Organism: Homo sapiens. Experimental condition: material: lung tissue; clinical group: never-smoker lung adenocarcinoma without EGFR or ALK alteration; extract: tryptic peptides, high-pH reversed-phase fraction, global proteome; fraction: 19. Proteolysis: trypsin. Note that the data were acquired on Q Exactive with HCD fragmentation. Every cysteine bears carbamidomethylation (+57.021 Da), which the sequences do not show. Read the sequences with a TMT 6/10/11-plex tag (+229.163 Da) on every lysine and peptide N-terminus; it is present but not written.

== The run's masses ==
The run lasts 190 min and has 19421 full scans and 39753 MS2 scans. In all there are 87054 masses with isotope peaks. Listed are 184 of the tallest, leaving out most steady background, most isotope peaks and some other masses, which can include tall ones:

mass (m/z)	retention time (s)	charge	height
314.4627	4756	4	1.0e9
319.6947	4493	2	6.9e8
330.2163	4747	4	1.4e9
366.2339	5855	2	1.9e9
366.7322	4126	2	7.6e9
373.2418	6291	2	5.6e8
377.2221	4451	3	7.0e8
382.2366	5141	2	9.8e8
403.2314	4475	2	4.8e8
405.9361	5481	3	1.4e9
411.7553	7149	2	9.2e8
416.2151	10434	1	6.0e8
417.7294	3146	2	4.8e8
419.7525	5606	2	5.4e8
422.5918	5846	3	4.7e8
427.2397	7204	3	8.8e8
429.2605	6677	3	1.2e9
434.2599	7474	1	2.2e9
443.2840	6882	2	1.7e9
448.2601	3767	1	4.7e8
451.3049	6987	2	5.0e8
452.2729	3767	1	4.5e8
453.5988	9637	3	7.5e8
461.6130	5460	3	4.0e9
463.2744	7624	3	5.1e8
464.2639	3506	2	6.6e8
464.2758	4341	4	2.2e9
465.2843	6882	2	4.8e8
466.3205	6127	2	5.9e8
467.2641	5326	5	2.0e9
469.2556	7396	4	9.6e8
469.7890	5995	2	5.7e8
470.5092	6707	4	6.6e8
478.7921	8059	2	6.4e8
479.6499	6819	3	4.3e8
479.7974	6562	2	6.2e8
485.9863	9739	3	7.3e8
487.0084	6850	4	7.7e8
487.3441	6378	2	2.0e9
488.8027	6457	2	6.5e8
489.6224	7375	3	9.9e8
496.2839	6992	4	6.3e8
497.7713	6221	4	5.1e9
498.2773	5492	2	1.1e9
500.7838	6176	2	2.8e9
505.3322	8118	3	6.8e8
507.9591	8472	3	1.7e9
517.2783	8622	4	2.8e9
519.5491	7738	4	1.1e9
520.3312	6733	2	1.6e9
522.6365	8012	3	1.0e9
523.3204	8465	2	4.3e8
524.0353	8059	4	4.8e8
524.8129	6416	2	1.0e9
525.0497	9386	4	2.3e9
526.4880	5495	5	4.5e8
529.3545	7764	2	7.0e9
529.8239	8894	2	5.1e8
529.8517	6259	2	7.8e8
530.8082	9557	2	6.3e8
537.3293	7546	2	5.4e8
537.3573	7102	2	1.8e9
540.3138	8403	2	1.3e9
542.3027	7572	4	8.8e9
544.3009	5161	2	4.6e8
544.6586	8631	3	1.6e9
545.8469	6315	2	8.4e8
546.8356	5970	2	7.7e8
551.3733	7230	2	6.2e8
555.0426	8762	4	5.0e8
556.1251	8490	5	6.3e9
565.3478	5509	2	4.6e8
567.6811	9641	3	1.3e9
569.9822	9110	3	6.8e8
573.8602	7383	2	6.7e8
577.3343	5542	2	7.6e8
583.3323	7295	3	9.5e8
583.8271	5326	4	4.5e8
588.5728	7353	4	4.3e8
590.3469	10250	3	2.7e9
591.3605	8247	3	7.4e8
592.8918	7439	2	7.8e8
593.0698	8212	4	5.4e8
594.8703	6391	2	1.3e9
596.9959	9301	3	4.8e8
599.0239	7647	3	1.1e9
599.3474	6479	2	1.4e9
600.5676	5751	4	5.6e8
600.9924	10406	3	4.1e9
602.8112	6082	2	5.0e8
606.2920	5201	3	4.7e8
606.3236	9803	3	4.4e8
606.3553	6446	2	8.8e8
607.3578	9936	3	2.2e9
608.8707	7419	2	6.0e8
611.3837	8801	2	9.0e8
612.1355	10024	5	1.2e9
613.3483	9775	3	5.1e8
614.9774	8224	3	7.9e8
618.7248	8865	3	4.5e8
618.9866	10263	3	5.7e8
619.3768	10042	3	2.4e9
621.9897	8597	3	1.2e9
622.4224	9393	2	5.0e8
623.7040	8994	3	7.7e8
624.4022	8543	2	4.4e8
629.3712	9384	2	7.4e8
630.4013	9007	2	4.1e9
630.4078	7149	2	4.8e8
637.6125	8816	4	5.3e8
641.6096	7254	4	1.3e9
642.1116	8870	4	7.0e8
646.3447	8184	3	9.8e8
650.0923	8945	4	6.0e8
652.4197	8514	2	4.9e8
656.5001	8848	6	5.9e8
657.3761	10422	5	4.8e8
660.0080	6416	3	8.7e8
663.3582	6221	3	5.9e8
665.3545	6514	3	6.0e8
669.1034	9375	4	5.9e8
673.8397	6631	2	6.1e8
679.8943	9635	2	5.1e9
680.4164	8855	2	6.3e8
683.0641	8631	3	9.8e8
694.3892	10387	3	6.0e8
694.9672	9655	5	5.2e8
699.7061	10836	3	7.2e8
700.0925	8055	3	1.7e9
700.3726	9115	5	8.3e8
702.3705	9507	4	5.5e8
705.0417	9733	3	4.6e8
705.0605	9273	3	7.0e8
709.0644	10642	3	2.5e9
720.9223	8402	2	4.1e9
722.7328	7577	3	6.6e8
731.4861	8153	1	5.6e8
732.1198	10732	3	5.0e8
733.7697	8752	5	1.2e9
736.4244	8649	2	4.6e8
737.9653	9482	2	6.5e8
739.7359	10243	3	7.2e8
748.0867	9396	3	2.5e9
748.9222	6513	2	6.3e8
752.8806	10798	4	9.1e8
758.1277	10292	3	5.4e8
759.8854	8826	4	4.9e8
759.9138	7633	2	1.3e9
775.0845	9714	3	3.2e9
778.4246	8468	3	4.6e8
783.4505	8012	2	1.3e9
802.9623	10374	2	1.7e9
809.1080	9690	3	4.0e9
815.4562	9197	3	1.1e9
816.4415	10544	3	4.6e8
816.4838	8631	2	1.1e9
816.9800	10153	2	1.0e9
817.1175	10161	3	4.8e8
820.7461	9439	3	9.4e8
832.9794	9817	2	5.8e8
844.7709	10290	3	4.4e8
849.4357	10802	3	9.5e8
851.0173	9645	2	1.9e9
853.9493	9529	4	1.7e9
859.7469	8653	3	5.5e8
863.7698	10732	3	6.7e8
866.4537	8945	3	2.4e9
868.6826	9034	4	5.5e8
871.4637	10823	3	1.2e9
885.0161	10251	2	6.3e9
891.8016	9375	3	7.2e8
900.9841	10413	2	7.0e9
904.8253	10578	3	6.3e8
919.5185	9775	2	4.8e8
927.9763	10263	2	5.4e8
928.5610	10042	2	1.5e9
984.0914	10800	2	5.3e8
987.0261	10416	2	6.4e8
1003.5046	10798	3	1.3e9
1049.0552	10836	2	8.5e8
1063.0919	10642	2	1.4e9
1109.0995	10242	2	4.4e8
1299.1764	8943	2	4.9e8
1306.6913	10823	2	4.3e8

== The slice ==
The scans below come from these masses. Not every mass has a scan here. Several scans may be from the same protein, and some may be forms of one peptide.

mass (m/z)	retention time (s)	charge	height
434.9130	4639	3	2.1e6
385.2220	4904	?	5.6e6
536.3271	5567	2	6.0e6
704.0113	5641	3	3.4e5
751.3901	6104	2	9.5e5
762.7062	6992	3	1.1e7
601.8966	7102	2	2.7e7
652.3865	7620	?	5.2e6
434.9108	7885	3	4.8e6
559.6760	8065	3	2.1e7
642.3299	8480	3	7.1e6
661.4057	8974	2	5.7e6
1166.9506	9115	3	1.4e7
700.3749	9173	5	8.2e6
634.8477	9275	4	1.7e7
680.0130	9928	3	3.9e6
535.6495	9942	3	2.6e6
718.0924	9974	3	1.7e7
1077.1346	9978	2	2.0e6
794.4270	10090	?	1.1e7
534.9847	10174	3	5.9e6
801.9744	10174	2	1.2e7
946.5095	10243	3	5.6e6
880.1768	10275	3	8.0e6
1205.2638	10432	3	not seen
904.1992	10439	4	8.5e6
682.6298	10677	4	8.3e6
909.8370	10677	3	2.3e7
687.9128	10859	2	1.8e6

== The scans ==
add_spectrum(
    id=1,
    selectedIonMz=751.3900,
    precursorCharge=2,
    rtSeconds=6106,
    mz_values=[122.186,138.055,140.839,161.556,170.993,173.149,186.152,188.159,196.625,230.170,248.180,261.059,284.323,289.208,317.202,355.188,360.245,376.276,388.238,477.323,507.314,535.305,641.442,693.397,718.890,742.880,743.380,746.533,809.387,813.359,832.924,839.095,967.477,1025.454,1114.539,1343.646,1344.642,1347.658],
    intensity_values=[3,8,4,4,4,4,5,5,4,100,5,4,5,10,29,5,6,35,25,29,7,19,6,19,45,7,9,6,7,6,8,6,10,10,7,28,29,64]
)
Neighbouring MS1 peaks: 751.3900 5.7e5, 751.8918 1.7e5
Peak identities: whole tag 230.170; a1 289.208; b1 317.202; a2 360.245; y1 376.276; b2 388.238; y2 477.323; a3 507.314; b3 535.305; y4 693.397; prec-NH3++ 742.880; prec-NH3++ 13C 743.380; b5 809.387; y6 967.477; b7 1025.454; y7 1114.539
Call: SAFCNSETK
Assignment confidence: 0.99

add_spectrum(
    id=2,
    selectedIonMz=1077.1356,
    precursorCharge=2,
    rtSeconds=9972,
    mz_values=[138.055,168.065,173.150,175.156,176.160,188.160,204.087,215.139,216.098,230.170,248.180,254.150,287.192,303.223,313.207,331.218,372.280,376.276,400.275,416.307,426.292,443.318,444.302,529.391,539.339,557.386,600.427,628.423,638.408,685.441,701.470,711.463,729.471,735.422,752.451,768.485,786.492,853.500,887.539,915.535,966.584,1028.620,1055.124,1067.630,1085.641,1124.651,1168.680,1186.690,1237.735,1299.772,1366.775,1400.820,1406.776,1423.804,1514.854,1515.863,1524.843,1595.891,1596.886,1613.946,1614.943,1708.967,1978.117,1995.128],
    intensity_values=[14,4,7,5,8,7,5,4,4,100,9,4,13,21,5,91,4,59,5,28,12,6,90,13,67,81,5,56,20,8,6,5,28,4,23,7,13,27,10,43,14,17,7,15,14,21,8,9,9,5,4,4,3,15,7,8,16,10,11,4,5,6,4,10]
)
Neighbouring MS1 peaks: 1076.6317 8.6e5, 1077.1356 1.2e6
Peak identities: internal TL 215.139; internal TN 216.098; whole tag 230.170; a1 303.223; b1 331.218; y1 376.276; a2 416.307; b2-H2O 426.292; b2 444.302; a3 529.391; y2 539.339; b3 557.386; a4 600.427; b4 628.423; y3 638.408; b5-H2O 711.463; b5 729.471; y4-NH3 735.422; y4 752.451; b6-H2O 768.485; b6 786.492; y5 853.500; a7 887.539; b7 915.535; y6 966.584; b8 1028.620; y7 1067.630; b9 1085.641; y8 1124.651; b10-H2O 1168.680; b10 1186.690; y9 1237.735; b11 1299.772; y10 1366.775; b12 1400.820; y11-NH3 1406.776; y11 1423.804; b13 1514.854; b13 13C 1515.863; y12 1524.843; y13 1595.891; y13 13C 1596.886; b14 1613.946; b14 13C 1614.943; y14 1708.967
Call: TILATGELGTLTNVYK picked at isotope +1
Assignment confidence: 0.99

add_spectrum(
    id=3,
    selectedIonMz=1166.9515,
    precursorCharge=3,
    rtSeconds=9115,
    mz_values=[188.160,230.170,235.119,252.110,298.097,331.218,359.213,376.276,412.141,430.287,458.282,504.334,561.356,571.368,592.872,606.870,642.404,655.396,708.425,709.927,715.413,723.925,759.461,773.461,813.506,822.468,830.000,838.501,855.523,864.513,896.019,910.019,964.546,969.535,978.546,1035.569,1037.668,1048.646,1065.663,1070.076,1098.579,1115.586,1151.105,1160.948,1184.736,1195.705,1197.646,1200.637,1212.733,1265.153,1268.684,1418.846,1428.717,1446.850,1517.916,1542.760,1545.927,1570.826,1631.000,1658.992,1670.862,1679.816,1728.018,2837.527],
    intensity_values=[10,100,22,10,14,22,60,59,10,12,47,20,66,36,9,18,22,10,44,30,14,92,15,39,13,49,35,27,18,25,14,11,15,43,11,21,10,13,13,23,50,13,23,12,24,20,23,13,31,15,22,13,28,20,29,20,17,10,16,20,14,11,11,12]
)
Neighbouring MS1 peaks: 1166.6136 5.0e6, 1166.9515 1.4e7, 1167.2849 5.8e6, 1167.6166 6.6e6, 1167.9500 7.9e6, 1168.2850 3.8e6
Peak identities: whole tag 230.170; internal PH 235.119; internal HN 252.110; internal CH 298.097; a1 331.218; b1 359.213; y1 376.276; internal CHN 412.141; a2 430.287; b2 458.282; y2 504.334; y3 561.356; b3 571.368; b9++ 606.870; b4 642.404; b10++ 655.396; y4 708.425; b11-NH3++ 715.413; b11++ 723.925; b12++ 773.461; y5 822.468; b13++ 830.000; b6-NH3 838.501; b6 855.523; b14++ 910.019; y6 969.535; b15++ 978.546; b16++ 1035.569; a8 1037.668; b8 1065.663; y7 1098.579; b17++ 1115.586; b18++ 1151.105; prec-NH3+++ 1160.948; a9 1184.736; b9-NH3 1195.705; y8 1197.646; b19++ 1200.637; b9 1212.733; b20++ 1265.153; y9 1268.684; a11 1418.846; y10 1428.717; b11 1446.850; y11 1542.760; a13 1631.000; b13 1658.992; y12 1679.816
Call: EVLAGRPLFPHVLCHNCAVEFNFGQK picked at isotope +1
Assignment confidence: 0.99

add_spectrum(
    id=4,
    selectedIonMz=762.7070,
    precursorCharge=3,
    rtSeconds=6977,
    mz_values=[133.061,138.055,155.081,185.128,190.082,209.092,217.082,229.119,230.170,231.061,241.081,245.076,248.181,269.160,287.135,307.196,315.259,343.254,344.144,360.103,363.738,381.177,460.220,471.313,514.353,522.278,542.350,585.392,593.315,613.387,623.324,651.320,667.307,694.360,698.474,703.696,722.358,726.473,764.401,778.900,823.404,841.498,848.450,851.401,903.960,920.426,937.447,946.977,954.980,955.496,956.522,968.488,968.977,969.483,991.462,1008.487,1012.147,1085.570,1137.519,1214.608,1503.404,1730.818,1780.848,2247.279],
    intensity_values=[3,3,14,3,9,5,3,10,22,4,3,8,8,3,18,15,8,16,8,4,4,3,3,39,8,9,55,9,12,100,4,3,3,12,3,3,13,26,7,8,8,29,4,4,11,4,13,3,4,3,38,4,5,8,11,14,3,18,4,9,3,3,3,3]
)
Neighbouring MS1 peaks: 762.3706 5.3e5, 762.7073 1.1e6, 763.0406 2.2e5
Peak identities: y1 133.061; internal PG 155.081; internal AL 185.128; y2 190.082; internal DE-CO 217.082; internal LD 229.119; whole tag 230.170; internal DD 231.061; internal DE 245.076; y3 287.135; a1 315.259; b1 343.254; internal LDD 344.144; internal DDE 360.103; b2 471.313; a3 514.353; b3 542.350; a4 585.392; b4 613.387; y7-CH4SO 667.307; a5 698.474; b5 726.473; y8-CH4SO 823.404; b6 841.498; y10-CH4SO 937.447; b7 956.522; y11-CH4SO 1008.487; b8 1085.570; b9 1214.608
Call: LQAALDDEEAGGRPAM(+15.99)EPGN
Assignment confidence: 0.85
Other candidates: other 0.15

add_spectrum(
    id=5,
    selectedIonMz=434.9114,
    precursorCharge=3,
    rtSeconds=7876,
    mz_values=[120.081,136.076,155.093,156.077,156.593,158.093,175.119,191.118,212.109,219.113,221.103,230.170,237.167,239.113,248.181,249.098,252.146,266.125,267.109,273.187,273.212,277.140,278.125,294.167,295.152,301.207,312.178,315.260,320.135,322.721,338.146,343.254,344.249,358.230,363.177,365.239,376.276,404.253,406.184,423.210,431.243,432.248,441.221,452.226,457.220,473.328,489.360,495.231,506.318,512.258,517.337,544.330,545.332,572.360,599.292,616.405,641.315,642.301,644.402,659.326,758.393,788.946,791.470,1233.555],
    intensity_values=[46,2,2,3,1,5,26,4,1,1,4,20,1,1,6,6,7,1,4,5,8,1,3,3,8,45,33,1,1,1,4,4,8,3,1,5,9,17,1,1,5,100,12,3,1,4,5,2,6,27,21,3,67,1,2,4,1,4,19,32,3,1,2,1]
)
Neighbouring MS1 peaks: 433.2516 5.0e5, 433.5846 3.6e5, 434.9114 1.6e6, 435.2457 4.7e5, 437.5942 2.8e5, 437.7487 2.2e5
Peak identities: immonium F 120.081; y2++ 156.593; y1-NH3 158.093; y1 175.119; internal FA-CO 191.118; y3-H2O++ 212.109; internal FA 219.113; whole tag 230.170; internal EH-CO 239.113; internal EH-H2O 249.098; internal EH 267.109; a1 273.212; y2-H2O 294.167; y2-NH3 295.152; b1 301.207; y2 312.178; internal AEH-H2O 320.135; internal AEH 338.146; a2 404.253; y3-H2O 423.210; b2 432.248; y3 441.221; y4-NH3 495.231; y4 512.258; a3 517.337; b3 545.332; a4 616.405; y5-H2O 641.315; y5-NH3 642.301; b4 644.402; y5 659.326; y6 758.393; b5 791.470
Call: AMLVFAEHR
Assignment confidence: 0.99

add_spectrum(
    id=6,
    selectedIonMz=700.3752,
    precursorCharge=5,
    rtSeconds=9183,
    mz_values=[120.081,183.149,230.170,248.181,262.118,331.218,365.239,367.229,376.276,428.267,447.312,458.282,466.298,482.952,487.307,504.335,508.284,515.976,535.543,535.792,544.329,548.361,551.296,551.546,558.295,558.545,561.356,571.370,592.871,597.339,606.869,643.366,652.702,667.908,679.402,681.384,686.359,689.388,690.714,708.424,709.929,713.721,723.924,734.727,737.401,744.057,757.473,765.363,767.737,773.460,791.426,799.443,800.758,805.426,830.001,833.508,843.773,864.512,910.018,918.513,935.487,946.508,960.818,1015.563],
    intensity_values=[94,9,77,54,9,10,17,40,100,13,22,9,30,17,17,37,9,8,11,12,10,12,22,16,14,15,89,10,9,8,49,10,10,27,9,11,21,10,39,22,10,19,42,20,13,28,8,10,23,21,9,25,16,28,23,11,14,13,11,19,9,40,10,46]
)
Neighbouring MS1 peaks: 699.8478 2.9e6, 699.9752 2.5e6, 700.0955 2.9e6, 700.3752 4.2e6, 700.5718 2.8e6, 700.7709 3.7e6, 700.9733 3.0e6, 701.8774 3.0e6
Peak identities: immonium F 120.081; whole tag 230.170; internal FN 262.118; a1 331.218; y1 376.276; b6++ 428.267; b2 458.282; b11+++ 482.952; y2-NH3 487.307; y2 504.335; b12+++ 515.976; y3-NH3 544.329; y3 561.356; b3 571.370; b9++ 606.869; b15+++ 652.702; b16+++ 690.714; y4 708.424; b11++ 723.924; b17+++ 744.057; b18+++ 767.737; b12++ 773.460; b19+++ 800.758; b13++ 830.001; b20+++ 843.773; b14++ 910.018
Call: EVLAGRPLFPHVLCHNCAVEFNFGQK
Assignment confidence: 0.99

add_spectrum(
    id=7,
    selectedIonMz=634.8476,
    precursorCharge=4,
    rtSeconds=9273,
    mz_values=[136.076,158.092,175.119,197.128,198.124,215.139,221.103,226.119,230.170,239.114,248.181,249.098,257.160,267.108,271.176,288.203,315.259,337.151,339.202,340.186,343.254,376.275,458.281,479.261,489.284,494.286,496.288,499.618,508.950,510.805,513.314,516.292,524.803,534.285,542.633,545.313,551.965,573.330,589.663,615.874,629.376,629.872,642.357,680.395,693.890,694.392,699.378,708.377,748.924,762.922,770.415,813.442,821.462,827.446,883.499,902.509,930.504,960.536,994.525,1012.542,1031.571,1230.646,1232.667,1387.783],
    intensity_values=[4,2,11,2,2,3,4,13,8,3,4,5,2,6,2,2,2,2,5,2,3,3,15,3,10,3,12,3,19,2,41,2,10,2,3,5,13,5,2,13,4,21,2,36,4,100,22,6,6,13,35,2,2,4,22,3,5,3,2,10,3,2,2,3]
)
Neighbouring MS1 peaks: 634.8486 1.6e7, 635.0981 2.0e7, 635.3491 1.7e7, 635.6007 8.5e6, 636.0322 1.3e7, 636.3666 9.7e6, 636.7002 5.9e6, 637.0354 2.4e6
Peak identities: immonium Y 136.076; y1-NH3 158.092; y1 175.119; internal PQ-CO 198.124; internal PQ 226.119; whole tag 230.170; internal EH-CO 239.114; internal EH-H2O 249.098; y4++ 257.160; internal EH 267.108; y2-NH3 271.176; y2 288.203; a1 315.259; internal PQL 339.202; internal PLE 340.186; b1 343.254; b2 458.281; b6++ 489.284; y4-NH3 496.288; b11+++ 508.950; y4 513.314; b7-NH3++ 516.292; b7++ 524.803; b3 545.313; b12+++ 551.965; b8++ 573.330; b13+++ 589.663; b9++ 629.872; y5 642.357; b10++ 694.392; y6 699.378; b4 708.377; b11++ 762.922; y7 770.415; b5 821.462; b12++ 827.446; y8 883.499; b6-NH3 960.536; y9-H2O 994.525; y9 1012.542; b7-NH3 1031.571; b10 1387.783
Call: LDSYLRAPLEHELAGEPQLR
Assignment confidence: 0.99

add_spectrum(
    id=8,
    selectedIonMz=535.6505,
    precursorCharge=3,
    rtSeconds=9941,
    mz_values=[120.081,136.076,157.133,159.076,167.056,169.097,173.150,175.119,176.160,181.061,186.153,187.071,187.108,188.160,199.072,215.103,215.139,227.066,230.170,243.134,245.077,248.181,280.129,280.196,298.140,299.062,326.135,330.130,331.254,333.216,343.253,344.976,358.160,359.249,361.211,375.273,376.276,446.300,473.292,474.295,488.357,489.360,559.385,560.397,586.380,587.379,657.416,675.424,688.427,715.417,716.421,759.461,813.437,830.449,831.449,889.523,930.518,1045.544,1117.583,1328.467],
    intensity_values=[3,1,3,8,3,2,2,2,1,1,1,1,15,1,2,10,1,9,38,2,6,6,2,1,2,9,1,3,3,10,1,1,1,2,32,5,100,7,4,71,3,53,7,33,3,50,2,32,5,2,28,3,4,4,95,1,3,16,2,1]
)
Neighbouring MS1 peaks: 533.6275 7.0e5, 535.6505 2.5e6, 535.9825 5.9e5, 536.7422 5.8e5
Peak identities: internal DA-CO 159.076; internal DA 187.071; internal DV-CO 187.108; internal DV 215.103; internal IE-CO 215.139; internal ED-H2O 227.066; whole tag 230.170; internal IE 243.134; internal ED 245.077; internal DVD 330.130; a1 333.216; internal IED 358.160; y1-NH3 359.249; b1 361.211; y1 376.276; a2 446.300; b2 474.295; y2 489.360; a3 559.385; y3 560.397; b3 587.379; y4-H2O 657.416; y4 675.424; a4 688.427; b4 716.421; b5-H2O 813.437; b5 831.449; y6 889.523; b6 930.518; b7 1045.544
Call: MLIEDVDALK
Assignment confidence: 0.99

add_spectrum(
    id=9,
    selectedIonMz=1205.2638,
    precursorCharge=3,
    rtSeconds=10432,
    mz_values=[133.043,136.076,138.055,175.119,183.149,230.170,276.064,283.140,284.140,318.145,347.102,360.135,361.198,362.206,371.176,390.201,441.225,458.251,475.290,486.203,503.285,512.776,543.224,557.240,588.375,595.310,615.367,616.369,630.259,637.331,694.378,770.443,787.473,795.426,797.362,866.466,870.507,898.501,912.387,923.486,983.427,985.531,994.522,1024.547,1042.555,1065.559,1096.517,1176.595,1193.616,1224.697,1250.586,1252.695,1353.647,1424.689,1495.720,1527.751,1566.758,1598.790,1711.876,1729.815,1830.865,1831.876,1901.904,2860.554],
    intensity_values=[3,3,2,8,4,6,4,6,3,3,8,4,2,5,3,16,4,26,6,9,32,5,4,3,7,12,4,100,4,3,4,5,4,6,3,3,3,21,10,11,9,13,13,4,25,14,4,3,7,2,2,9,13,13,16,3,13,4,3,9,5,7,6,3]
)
Peak identities: immonium C(cam) 133.043; immonium Y 136.076; y1 175.119; whole tag 230.170; internal CD 276.064; internal PGQ 283.140; internal PW 284.140; internal CDA 347.102; internal ACQ 360.135; y2 361.198; a1 362.206; internal PLC 371.176; b1 390.201; y3-NH3 441.225; y3 458.251; a2 475.290; internal PLCD 486.203; b2 503.285; internal PLCDA 557.240; a3 588.375; y4 595.310; b3 616.369; y5 694.378; b5 770.443; y6 795.426; y7 866.466; a6 870.507; b6 898.501; y8 923.486; b7 985.531; y9 994.522; b8-H2O 1024.547; b8 1042.555; y10 1065.559; y11-NH3 1176.595; y11 1193.616; a10 1224.697; b10 1252.695; y12 1353.647; y13 1424.689; y14 1495.720; b12 1527.751; y15 1566.758; b13 1598.790; b14 1711.876; y16 1729.815; y17 1830.865; y17 13C 1831.876; y18 1901.904
Call: CLLPGQSGPLCDALATYAAACQAAGATVHPWR picked at isotope +1
Assignment confidence: 0.99

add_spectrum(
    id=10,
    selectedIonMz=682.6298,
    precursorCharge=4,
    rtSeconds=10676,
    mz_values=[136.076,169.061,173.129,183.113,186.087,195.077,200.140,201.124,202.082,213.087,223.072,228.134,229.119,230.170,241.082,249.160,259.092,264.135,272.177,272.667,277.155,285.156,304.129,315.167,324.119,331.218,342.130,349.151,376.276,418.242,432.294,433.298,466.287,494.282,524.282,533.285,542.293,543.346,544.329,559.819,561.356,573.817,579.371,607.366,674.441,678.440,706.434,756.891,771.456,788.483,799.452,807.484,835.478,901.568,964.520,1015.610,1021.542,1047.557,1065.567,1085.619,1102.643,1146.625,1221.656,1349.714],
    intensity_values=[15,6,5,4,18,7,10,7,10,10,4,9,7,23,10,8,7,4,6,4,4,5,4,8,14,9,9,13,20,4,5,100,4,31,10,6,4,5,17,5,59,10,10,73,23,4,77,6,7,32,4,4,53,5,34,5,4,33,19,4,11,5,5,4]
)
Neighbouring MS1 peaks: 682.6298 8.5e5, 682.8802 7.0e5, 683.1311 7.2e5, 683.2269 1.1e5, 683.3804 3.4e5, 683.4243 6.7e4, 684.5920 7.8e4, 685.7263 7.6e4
Peak identities: immonium Y 136.076; internal TV-CO 173.129; internal TV-H2O 183.113; internal GQ 186.087; internal NI-CO 200.140; internal TV 201.124; internal SN 202.082; internal NI 228.134; internal VE 229.119; whole tag 230.170; internal EE-H2O 241.082; internal YI-CO 249.160; internal EE 259.092; y3-NH3++ 272.667; internal YI 277.155; internal VGQ 285.156; internal LSN 315.167; b1 331.218; internal GQY 349.151; y1 376.276; y2 433.298; a2 466.287; b2 494.282; y3-H2O 543.346; y3-NH3 544.329; y3 561.356; a3 579.371; b3 607.366; y4 674.441; a4 678.440; b4 706.434; y5-NH3 771.456; y5 788.483; a5 807.484; b5 835.478; y6 901.568; b6 964.520; y7 1015.610; b7-H2O 1047.557; b7 1065.567; y8-NH3 1085.619; y8 1102.643; b8-H2O 1146.625; b9 1221.656; b10 1349.714
Call: TYIVEETVGQYLSNINLQGK
Assignment confidence: 0.99

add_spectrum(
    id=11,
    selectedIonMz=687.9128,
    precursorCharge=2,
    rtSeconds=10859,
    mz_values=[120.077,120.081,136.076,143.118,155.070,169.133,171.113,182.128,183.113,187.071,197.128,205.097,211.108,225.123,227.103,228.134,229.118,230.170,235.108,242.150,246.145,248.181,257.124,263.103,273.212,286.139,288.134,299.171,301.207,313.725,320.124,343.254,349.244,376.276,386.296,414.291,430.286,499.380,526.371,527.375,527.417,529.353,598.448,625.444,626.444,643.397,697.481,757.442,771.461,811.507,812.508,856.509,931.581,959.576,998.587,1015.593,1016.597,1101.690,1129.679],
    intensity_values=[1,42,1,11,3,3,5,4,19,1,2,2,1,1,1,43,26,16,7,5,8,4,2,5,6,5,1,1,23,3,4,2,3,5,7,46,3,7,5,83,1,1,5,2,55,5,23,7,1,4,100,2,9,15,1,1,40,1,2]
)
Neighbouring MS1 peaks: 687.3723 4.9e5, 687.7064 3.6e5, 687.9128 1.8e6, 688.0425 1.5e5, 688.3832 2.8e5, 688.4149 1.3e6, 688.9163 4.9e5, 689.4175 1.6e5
Peak identities: immonium F 120.081; internal VA-CO 143.118; internal VA 171.113; internal AD 187.071; internal FG 205.097; y2-H2O 228.134; y2-NH3 229.118; whole tag 230.170; internal DF-CO 235.108; internal LQ 242.150; y2 246.145; internal DF 263.103; a1 273.212; internal VAD 286.139; internal GLQ 299.171; b1 301.207; internal DFG 320.124; a2 386.296; b2 414.291; a3 499.380; b3 527.375; a4 598.448; b4 626.444; b5 697.481; b6 812.508; a7 931.581; b7 959.576; b8-H2O 998.587; b8 1016.597; a9 1101.690; b9 1129.679
Call: ALLVADFGLQV
Assignment confidence: 0.99

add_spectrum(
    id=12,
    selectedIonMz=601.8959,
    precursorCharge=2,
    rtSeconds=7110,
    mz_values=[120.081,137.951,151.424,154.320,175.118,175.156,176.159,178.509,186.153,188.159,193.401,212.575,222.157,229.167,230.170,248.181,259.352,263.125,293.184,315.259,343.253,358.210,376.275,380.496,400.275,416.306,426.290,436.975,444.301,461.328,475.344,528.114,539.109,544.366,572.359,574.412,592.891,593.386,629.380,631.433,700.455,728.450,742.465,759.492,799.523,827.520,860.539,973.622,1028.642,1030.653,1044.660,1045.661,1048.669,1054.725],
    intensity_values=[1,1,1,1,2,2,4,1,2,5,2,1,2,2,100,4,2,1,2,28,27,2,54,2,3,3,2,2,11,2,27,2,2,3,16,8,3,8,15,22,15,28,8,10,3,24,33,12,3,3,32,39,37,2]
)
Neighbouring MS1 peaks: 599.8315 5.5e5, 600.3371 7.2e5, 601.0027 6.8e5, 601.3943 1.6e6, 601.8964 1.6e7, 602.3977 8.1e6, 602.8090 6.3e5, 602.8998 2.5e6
Peak identities: whole tag 230.170; a1 315.259; b1 343.253; y1 376.275; a2 416.306; b2-H2O 426.290; b2 444.301; y2 475.344; a3 544.366; b3 572.359; y3 574.412; prec-H2O++ 592.891; prec-NH3++ 593.386; b4 629.380; y4 631.433; a5 700.455; b5 728.450; y5-NH3 742.465; y5 759.492; a6 799.523; b6 827.520; y6 860.539
Call: LTQGVVK
Assignment confidence: 0.99

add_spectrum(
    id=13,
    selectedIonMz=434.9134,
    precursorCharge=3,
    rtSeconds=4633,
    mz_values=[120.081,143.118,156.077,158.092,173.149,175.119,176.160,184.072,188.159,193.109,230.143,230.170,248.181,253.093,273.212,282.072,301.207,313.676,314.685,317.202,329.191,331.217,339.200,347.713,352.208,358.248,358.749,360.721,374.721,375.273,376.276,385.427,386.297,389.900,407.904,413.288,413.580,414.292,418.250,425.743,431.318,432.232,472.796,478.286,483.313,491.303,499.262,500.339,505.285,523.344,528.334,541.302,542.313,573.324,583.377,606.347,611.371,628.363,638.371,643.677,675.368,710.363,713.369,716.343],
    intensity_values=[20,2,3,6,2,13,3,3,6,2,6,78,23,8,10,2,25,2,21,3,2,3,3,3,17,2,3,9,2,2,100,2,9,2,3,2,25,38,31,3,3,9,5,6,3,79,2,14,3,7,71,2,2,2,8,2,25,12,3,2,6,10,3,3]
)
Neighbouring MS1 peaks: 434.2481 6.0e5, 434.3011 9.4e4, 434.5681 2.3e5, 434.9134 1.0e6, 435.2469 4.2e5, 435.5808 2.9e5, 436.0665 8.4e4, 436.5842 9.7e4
Peak identities: whole tag 230.170; internal HD 253.093; a1 273.212; b1 301.207; y3++ 314.685; y1 376.276; a2 386.297; prec-CH4SO+++ 413.580; b2 414.292; y2 491.303; a3 500.339; b3 528.334; b4-CH4SO 611.371; y3 628.363; b4 675.368
Call: ALNM(+15.99)HDK
Assignment confidence: 0.98

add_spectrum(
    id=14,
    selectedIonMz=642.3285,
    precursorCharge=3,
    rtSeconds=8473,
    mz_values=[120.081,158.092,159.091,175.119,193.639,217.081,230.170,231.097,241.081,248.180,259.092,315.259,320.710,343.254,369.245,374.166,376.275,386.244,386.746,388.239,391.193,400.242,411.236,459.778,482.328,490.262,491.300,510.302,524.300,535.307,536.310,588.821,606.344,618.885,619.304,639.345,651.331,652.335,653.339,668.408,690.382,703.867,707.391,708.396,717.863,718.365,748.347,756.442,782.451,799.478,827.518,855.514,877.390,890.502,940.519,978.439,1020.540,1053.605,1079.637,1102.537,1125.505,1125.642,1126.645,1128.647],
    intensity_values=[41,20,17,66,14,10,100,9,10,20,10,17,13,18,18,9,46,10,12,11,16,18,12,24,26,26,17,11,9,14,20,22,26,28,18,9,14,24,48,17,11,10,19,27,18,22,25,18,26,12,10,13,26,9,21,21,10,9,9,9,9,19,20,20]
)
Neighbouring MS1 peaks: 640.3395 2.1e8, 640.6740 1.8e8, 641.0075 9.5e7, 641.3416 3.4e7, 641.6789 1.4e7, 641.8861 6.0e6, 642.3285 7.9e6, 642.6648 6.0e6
Peak identities: immonium F 120.081; y1-NH3 158.092; immonium W 159.091; y1 175.119; b1++ 193.639; whole tag 230.170; y3-NH3 374.166; y3 391.193; b4++ 400.242; b2-NH3 482.328; y4 490.262; b6++ 524.300; b7++ 588.821; y5 619.304; b8++ 653.339; b3-NH3 668.408; b9++ 717.863; b9++ 13C 718.365; y6 748.347; b4-NH3 782.451; b4 799.478; y7 877.390; y8 978.439; y9 1125.505
Call: RLWNFTEEEVSER picked at isotope +1
Assignment confidence: 0.99

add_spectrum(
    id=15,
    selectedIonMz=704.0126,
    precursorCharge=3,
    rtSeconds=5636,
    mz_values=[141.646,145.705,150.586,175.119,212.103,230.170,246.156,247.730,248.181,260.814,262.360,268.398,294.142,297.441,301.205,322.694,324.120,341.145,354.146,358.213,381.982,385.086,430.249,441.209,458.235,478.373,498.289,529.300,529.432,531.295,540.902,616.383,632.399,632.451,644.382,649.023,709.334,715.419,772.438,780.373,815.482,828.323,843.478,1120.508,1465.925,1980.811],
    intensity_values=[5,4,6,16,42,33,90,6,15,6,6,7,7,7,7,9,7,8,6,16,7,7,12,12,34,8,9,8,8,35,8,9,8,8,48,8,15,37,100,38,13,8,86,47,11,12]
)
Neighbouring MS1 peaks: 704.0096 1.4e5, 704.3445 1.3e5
Peak identities: y1 175.119; internal PN 212.103; whole tag 230.170; y2 246.156; b1 301.205; internal PNE 341.145; b2 430.249; y4-NH3 441.209; y4 458.235; b3 531.295; a4 616.383; b4 644.382; y7 709.334; b5 715.419; b6 772.438; y8 780.373; a7 815.482; b7 843.478; y11 1120.508
Call: AETLAGAM(+15.99)PNEAGGHPDAR
Assignment confidence: 0.99

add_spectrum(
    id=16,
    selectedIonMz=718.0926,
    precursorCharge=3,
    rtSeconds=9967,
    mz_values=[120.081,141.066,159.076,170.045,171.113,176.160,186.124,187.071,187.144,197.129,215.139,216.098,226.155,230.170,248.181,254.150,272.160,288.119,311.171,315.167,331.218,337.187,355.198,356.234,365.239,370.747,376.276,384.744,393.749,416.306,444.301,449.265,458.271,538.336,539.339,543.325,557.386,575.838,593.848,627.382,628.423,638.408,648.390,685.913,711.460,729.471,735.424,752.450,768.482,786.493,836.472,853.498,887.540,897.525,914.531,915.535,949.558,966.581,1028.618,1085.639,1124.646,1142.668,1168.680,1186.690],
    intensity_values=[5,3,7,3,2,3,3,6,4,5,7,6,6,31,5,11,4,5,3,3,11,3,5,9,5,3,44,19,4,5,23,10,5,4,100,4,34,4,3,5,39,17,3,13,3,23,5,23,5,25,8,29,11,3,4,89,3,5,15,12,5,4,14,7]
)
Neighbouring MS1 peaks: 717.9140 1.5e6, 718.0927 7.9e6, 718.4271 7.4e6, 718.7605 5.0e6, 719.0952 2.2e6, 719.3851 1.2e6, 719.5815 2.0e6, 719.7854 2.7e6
Peak identities: internal TG-H2O 141.066; internal TG 159.076; internal LG 171.113; internal GE 187.071; internal TL-CO 187.144; internal TL-H2O 197.129; internal TL 215.139; internal TN 216.098; whole tag 230.170; internal LGT-H2O 254.150; internal LGT 272.160; internal TGE 288.119; internal TNV 315.167; b1 331.218; y1 376.276; a2 416.306; b2 444.301; y2 539.339; b3 557.386; b4 628.423; y3 638.408; b5-H2O 711.460; b5 729.471; y4-NH3 735.424; y4 752.450; b6-H2O 768.482; b6 786.493; y5-NH3 836.472; y5 853.498; a7 887.540; b7-H2O 897.525; b7 915.535; y6-NH3 949.558; y6 966.581; b8 1028.618; b9 1085.639; y8 1124.646; b10-H2O 1168.680; b10 1186.690
Call: TILATGELGTLTNVYK
Assignment confidence: 0.99

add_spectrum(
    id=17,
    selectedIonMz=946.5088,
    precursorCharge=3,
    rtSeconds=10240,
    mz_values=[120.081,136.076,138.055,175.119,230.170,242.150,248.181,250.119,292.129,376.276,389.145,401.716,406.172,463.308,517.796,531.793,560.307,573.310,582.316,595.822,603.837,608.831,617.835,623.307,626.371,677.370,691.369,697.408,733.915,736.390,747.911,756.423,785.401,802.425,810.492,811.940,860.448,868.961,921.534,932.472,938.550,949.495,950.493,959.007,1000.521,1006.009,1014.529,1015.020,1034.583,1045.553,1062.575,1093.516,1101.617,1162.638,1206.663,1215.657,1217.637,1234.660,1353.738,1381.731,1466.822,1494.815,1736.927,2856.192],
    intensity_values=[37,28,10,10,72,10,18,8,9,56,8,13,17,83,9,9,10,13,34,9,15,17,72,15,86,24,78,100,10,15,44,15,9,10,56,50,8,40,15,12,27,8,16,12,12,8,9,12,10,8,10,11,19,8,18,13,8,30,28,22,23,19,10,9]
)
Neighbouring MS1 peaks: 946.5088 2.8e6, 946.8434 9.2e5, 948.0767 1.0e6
Peak identities: immonium F 120.081; immonium Y 136.076; whole tag 230.170; internal LQ 242.150; internal YQ 292.129; y1 376.276; b5++ 401.716; internal QNY 406.172; y2 463.308; b7++ 531.793; b8-H2O++ 573.310; b8++ 582.316; b9-H2O++ 608.831; b9++ 617.835; y3 626.371; b10++ 691.369; y4 697.408; b11++ 747.911; b5-NH3 785.401; b5 802.425; y5 810.492; b12++ 811.940; b13-NH3++ 860.448; b13++ 868.961; b6-NH3 932.472; y6 938.550; b6 949.495; b14++ 950.493; b15-NH3++ 1006.009; b15++ 1014.529; a7 1034.583; b7-NH3 1045.553; b7 1062.575; y7 1101.617; a9 1206.663; y8 1215.657; b9-NH3 1217.637; b9 1234.660; a10 1353.738; b10 1381.731; a11 1466.822; b11 1494.815; b13 1736.927
Call: TGREEFLTAFLQNYQLAYSK
Assignment confidence: 0.99

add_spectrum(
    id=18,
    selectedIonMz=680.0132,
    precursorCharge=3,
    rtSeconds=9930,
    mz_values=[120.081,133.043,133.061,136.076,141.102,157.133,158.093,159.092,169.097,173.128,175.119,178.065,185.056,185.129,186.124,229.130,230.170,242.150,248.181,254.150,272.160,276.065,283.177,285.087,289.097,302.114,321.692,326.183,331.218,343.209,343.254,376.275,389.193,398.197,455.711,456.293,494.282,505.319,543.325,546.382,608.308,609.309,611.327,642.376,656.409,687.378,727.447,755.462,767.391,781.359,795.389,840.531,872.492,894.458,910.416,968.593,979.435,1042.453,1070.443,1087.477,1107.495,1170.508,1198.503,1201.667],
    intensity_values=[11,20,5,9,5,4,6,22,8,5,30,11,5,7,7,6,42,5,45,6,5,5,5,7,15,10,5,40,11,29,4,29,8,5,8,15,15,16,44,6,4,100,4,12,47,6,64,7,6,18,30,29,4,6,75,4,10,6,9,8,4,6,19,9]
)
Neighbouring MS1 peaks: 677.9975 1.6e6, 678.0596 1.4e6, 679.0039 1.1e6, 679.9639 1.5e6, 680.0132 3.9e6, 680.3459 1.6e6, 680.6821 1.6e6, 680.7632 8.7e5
Peak identities: immonium C(cam) 133.043; immonium Y 136.076; internal PA-CO 141.102; internal LA-CO 157.133; y1-NH3 158.093; immonium W 159.092; internal PA 169.097; y1 175.119; internal LA 185.129; y2-NH3 229.130; whole tag 230.170; internal QL 242.150; internal ALS-H2O 254.150; internal ALS 272.160; internal DC 276.065; internal CQ 289.097; internal DW 302.114; y3-NH3 326.183; b1 331.218; y3 343.209; y4 456.293; b2 494.282; y5 543.325; b3 609.309; y6 656.409; y7 727.447; a4 767.391; b4 795.389; y8 840.531; b5 910.416; y9 968.593; a6 1042.453; b6 1070.443; a7 1170.508; b7 1198.503
Call: TYDWDCQLALSLPAR
Assignment confidence: 0.99

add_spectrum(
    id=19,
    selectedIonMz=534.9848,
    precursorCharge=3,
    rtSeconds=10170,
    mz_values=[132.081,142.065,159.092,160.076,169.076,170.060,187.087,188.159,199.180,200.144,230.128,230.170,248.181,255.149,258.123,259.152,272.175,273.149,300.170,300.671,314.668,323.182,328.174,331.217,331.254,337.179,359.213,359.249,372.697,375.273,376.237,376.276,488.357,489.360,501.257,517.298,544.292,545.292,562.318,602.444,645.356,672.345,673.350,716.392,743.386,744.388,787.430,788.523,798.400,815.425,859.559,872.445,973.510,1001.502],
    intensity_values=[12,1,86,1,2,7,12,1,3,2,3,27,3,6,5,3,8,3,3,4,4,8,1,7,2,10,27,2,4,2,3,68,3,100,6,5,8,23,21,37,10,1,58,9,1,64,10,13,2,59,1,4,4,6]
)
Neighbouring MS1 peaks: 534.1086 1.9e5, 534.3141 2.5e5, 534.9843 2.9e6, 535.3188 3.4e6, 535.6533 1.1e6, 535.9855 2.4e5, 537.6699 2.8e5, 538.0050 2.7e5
Peak identities: immonium W 159.092; internal AW-CO 230.128; whole tag 230.170; internal AW 258.123; internal WL-CO 272.175; internal WL 300.170; a1 331.217; b1 359.213; y1-NH3 359.249; y1 376.276; y2 489.360; a2 517.298; b2 545.292; y3 602.444; a3 645.356; b3 673.350; a4 716.392; b4 744.388; a5 787.430; y4 788.523; b5-NH3 798.400; b5 815.425; y5 859.559; a6 973.510; b6 1001.502
Call: EWQAAWLLK
Assignment confidence: 0.99

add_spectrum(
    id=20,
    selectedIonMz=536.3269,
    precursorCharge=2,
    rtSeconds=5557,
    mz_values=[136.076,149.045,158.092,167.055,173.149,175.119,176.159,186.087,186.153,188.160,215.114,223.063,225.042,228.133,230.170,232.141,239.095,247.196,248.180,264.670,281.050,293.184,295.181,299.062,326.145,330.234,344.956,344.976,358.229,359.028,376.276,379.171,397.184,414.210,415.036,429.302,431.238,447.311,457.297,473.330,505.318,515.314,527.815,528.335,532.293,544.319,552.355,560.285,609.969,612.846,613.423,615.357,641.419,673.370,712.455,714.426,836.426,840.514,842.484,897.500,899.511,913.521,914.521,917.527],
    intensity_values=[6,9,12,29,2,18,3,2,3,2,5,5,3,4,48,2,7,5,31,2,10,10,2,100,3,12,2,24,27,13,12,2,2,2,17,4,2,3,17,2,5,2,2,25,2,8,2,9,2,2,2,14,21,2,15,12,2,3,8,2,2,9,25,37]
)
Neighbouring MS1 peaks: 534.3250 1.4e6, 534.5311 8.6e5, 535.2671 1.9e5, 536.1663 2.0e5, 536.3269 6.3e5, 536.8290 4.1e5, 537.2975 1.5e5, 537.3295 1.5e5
Peak identities: y1-NH3 158.092; y1 175.119; y2-NH3 215.114; whole tag 230.170; y2 232.141; a1 330.234; b1 358.229; y4-NH3 414.210; a2 429.302; y4 431.238; b2 457.297; prec-NH3++ 527.815; b3 528.335; y5 544.319; a4 613.423; y6 615.357; b4 641.419; b5 712.455; y7 714.426; b6 840.514
Call: QVALAQGR
Assignment confidence: 0.99

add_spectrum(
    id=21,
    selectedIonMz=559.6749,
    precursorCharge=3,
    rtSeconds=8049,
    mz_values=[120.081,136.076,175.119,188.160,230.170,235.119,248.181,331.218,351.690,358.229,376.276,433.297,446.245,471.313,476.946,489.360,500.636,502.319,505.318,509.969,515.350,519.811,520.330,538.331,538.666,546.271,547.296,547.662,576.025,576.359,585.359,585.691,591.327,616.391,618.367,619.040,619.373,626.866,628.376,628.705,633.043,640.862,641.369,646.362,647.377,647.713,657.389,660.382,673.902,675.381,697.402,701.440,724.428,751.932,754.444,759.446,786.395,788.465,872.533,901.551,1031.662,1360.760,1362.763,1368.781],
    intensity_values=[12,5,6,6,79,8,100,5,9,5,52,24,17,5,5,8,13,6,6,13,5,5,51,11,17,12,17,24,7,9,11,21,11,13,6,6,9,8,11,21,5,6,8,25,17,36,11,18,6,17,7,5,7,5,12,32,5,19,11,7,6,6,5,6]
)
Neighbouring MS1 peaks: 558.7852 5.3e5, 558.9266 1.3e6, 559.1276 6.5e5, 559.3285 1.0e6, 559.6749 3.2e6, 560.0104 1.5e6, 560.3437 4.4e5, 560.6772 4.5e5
Peak identities: whole tag 230.170; b1 331.218; y1 376.276; b2 446.245; y2-NH3 515.350; b3 547.296; y8++ 616.391; a4 618.367; b4 646.362; y9++ 673.902; y3-NH3 675.381; b5 759.446; y4-NH3 788.465; b6 872.533; y5-NH3 901.551; y6 1031.662
Call: TDTVLILCRK
Assignment confidence: 0.99

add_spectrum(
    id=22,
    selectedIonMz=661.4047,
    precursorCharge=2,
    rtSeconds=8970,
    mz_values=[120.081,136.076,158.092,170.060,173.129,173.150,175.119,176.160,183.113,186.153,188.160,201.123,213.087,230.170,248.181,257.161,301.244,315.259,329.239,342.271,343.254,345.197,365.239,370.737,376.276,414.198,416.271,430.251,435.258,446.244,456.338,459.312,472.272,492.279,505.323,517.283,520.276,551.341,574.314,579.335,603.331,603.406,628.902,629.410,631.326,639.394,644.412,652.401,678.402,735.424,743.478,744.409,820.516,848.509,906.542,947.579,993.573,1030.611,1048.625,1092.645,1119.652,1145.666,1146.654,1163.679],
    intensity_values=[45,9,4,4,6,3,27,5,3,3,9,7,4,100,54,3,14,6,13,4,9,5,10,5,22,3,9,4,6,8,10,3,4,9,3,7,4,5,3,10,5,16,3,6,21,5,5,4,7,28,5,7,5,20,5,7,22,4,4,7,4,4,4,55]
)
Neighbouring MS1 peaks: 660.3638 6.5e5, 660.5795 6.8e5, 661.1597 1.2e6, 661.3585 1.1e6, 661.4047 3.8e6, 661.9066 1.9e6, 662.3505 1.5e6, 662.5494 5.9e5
Peak identities: immonium Y 136.076; y1-NH3 158.092; y1 175.119; whole tag 230.170; y2-NH3 257.161; a1 301.244; b1 329.239; b2 416.271; a3 551.341; b3 579.335; y6 644.412; prec-H2O++ 652.401; b4 678.402; b5 735.424; y7 743.478; a6 820.516; b6 848.509; y8 906.542; b7 947.579; y9 993.573; b8-H2O 1030.611; b8 1048.625
Call: VSYVGLVTVR
Assignment confidence: 0.99

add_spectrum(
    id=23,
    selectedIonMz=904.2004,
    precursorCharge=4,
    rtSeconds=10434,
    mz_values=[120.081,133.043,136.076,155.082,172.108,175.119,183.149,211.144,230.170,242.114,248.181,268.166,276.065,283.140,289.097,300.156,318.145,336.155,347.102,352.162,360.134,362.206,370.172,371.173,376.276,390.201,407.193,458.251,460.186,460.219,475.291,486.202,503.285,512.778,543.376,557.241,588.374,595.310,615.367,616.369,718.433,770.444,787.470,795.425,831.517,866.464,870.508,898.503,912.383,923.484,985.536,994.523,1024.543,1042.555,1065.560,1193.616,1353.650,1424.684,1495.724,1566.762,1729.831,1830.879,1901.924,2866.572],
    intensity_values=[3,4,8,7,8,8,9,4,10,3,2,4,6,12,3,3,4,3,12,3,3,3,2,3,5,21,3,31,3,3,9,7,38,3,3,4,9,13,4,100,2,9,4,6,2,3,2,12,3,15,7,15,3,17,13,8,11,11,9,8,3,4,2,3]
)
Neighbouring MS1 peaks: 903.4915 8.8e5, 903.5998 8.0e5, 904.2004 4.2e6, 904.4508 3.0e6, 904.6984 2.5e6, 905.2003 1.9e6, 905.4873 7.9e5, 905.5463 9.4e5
Peak identities: immonium C(cam) 133.043; immonium Y 136.076; internal PG 155.082; y1 175.119; internal LP-CO 183.149; internal LP 211.144; whole tag 230.170; internal SGP 242.114; internal LPG 268.166; internal CD 276.065; internal PGQ 283.140; internal CQ 289.097; internal DAL 300.156; internal ATY-H2O 318.145; internal ATY 336.155; internal CDA 347.102; internal ACQ 360.134; a1 362.206; internal PGQS 370.172; internal PLC 371.173; b1 390.201; internal ATYA 407.193; y3 458.251; internal LCDA 460.186; a2 475.291; internal PLCD 486.202; b2 503.285; internal PLCDA 557.241; a3 588.374; y4 595.310; b3 616.369; b5 770.444; y6 795.425; y7 866.464; a6 870.508; b6 898.503; y8 923.484; b7 985.536; y9 994.523; b8-H2O 1024.543; b8 1042.555; y10 1065.560; y11 1193.616; y12 1353.650; y13 1424.684; y14 1495.724; y15 1566.762; y16 1729.831; y17 1830.879; y18 1901.924
Call: CLLPGQSGPLCDALATYAAACQAAGATVHPWR picked at isotope +1
Assignment confidence: 0.99

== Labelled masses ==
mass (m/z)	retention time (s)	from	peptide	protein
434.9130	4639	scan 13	ALNM(+15.99)HDK	DERA
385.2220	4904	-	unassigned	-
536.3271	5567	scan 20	QVALAQGR	FHOD1
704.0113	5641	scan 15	AETLAGAM(+15.99)PNEAGGHPDAR	FHOD1
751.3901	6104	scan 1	SAFCNSETK	KYAT3
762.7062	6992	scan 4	LQAALDDEEAGGRPAM(+15.99)EPGN	HNRNPU
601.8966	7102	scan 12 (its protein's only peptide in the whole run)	LTQGVVK	UBA3 (rests on one peptide)
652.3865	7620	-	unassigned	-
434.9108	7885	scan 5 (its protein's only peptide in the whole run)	AMLVFAEHR	PRCP (rests on one peptide)
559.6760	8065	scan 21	TDTVLILCRK	CACYBP
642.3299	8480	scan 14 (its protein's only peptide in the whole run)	RLWNFTEEEVSER picked at isotope +1	ODR4 (rests on one peptide)
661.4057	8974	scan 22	VSYVGLVTVR	FCGBP
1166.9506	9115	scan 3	EVLAGRPLFPHVLCHNCAVEFNFGQK picked at isotope +1	HNRNPU
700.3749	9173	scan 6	EVLAGRPLFPHVLCHNCAVEFNFGQK	HNRNPU
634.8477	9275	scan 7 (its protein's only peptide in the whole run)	LDSYLRAPLEHELAGEPQLR	CLIC3 (rests on one peptide)
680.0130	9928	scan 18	TYDWDCQLALSLPAR	FCGBP
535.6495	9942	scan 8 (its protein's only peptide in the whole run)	MLIEDVDALK	RBM27 (rests on one peptide)
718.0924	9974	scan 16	TILATGELGTLTNVYK	DERA
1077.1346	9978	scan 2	TILATGELGTLTNVYK picked at isotope +1	DERA
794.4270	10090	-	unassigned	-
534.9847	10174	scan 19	EWQAAWLLK	DERA
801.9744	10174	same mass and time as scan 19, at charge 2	EWQAAWLLK	DERA
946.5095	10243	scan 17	TGREEFLTAFLQNYQLAYSK	FCGBP
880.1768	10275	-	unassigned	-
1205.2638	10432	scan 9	CLLPGQSGPLCDALATYAAACQAAGATVHPWR picked at isotope +1	FCGBP
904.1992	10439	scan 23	CLLPGQSGPLCDALATYAAACQAAGATVHPWR picked at isotope +1	FCGBP
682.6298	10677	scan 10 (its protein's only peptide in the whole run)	TYIVEETVGQYLSNINLQGK	ODR4 (rests on one peptide)
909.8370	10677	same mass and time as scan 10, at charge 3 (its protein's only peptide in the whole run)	TYIVEETVGQYLSNINLQGK	ODR4 (rests on one peptide)
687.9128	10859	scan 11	ALLVADFGLQV	FCGBP

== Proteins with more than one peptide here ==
- Scans 2, 13, 16 and 19: 3 peptides of Deoxyribose-phosphate aldolase (DERA, Q9Y315). These scans cover residues 41-49, 86-92 and 189-204 of its 318 residues.
- Scans 3, 4 and 6: 2 peptides of Heterogeneous nuclear ribonucleoprotein U (HNRNPU, Q00839). These scans cover residues 38-57 and 437-462 of its 825 residues.
- Scans 9, 11, 17, 18, 22 and 23: 5 peptides of IgGFc-binding protein (FCGBP, Q9Y6R7). These scans cover residues 31-50, 525-534, 588-602, 1096-1127 and 1781-1791 of its 5405 residues.
- Scans 10 and 14: 2 peptides of Protein odr-4 homolog (ODR4, Q5SWX8). These scans cover residues 4-23 and 123-135 of its 454 residues.
- Scans 15 and 20: 2 peptides of FH1/FH2 domain-containing protein 1 (FHOD1, Q9Y613). These scans cover residues 455-481 of its 1164 residues.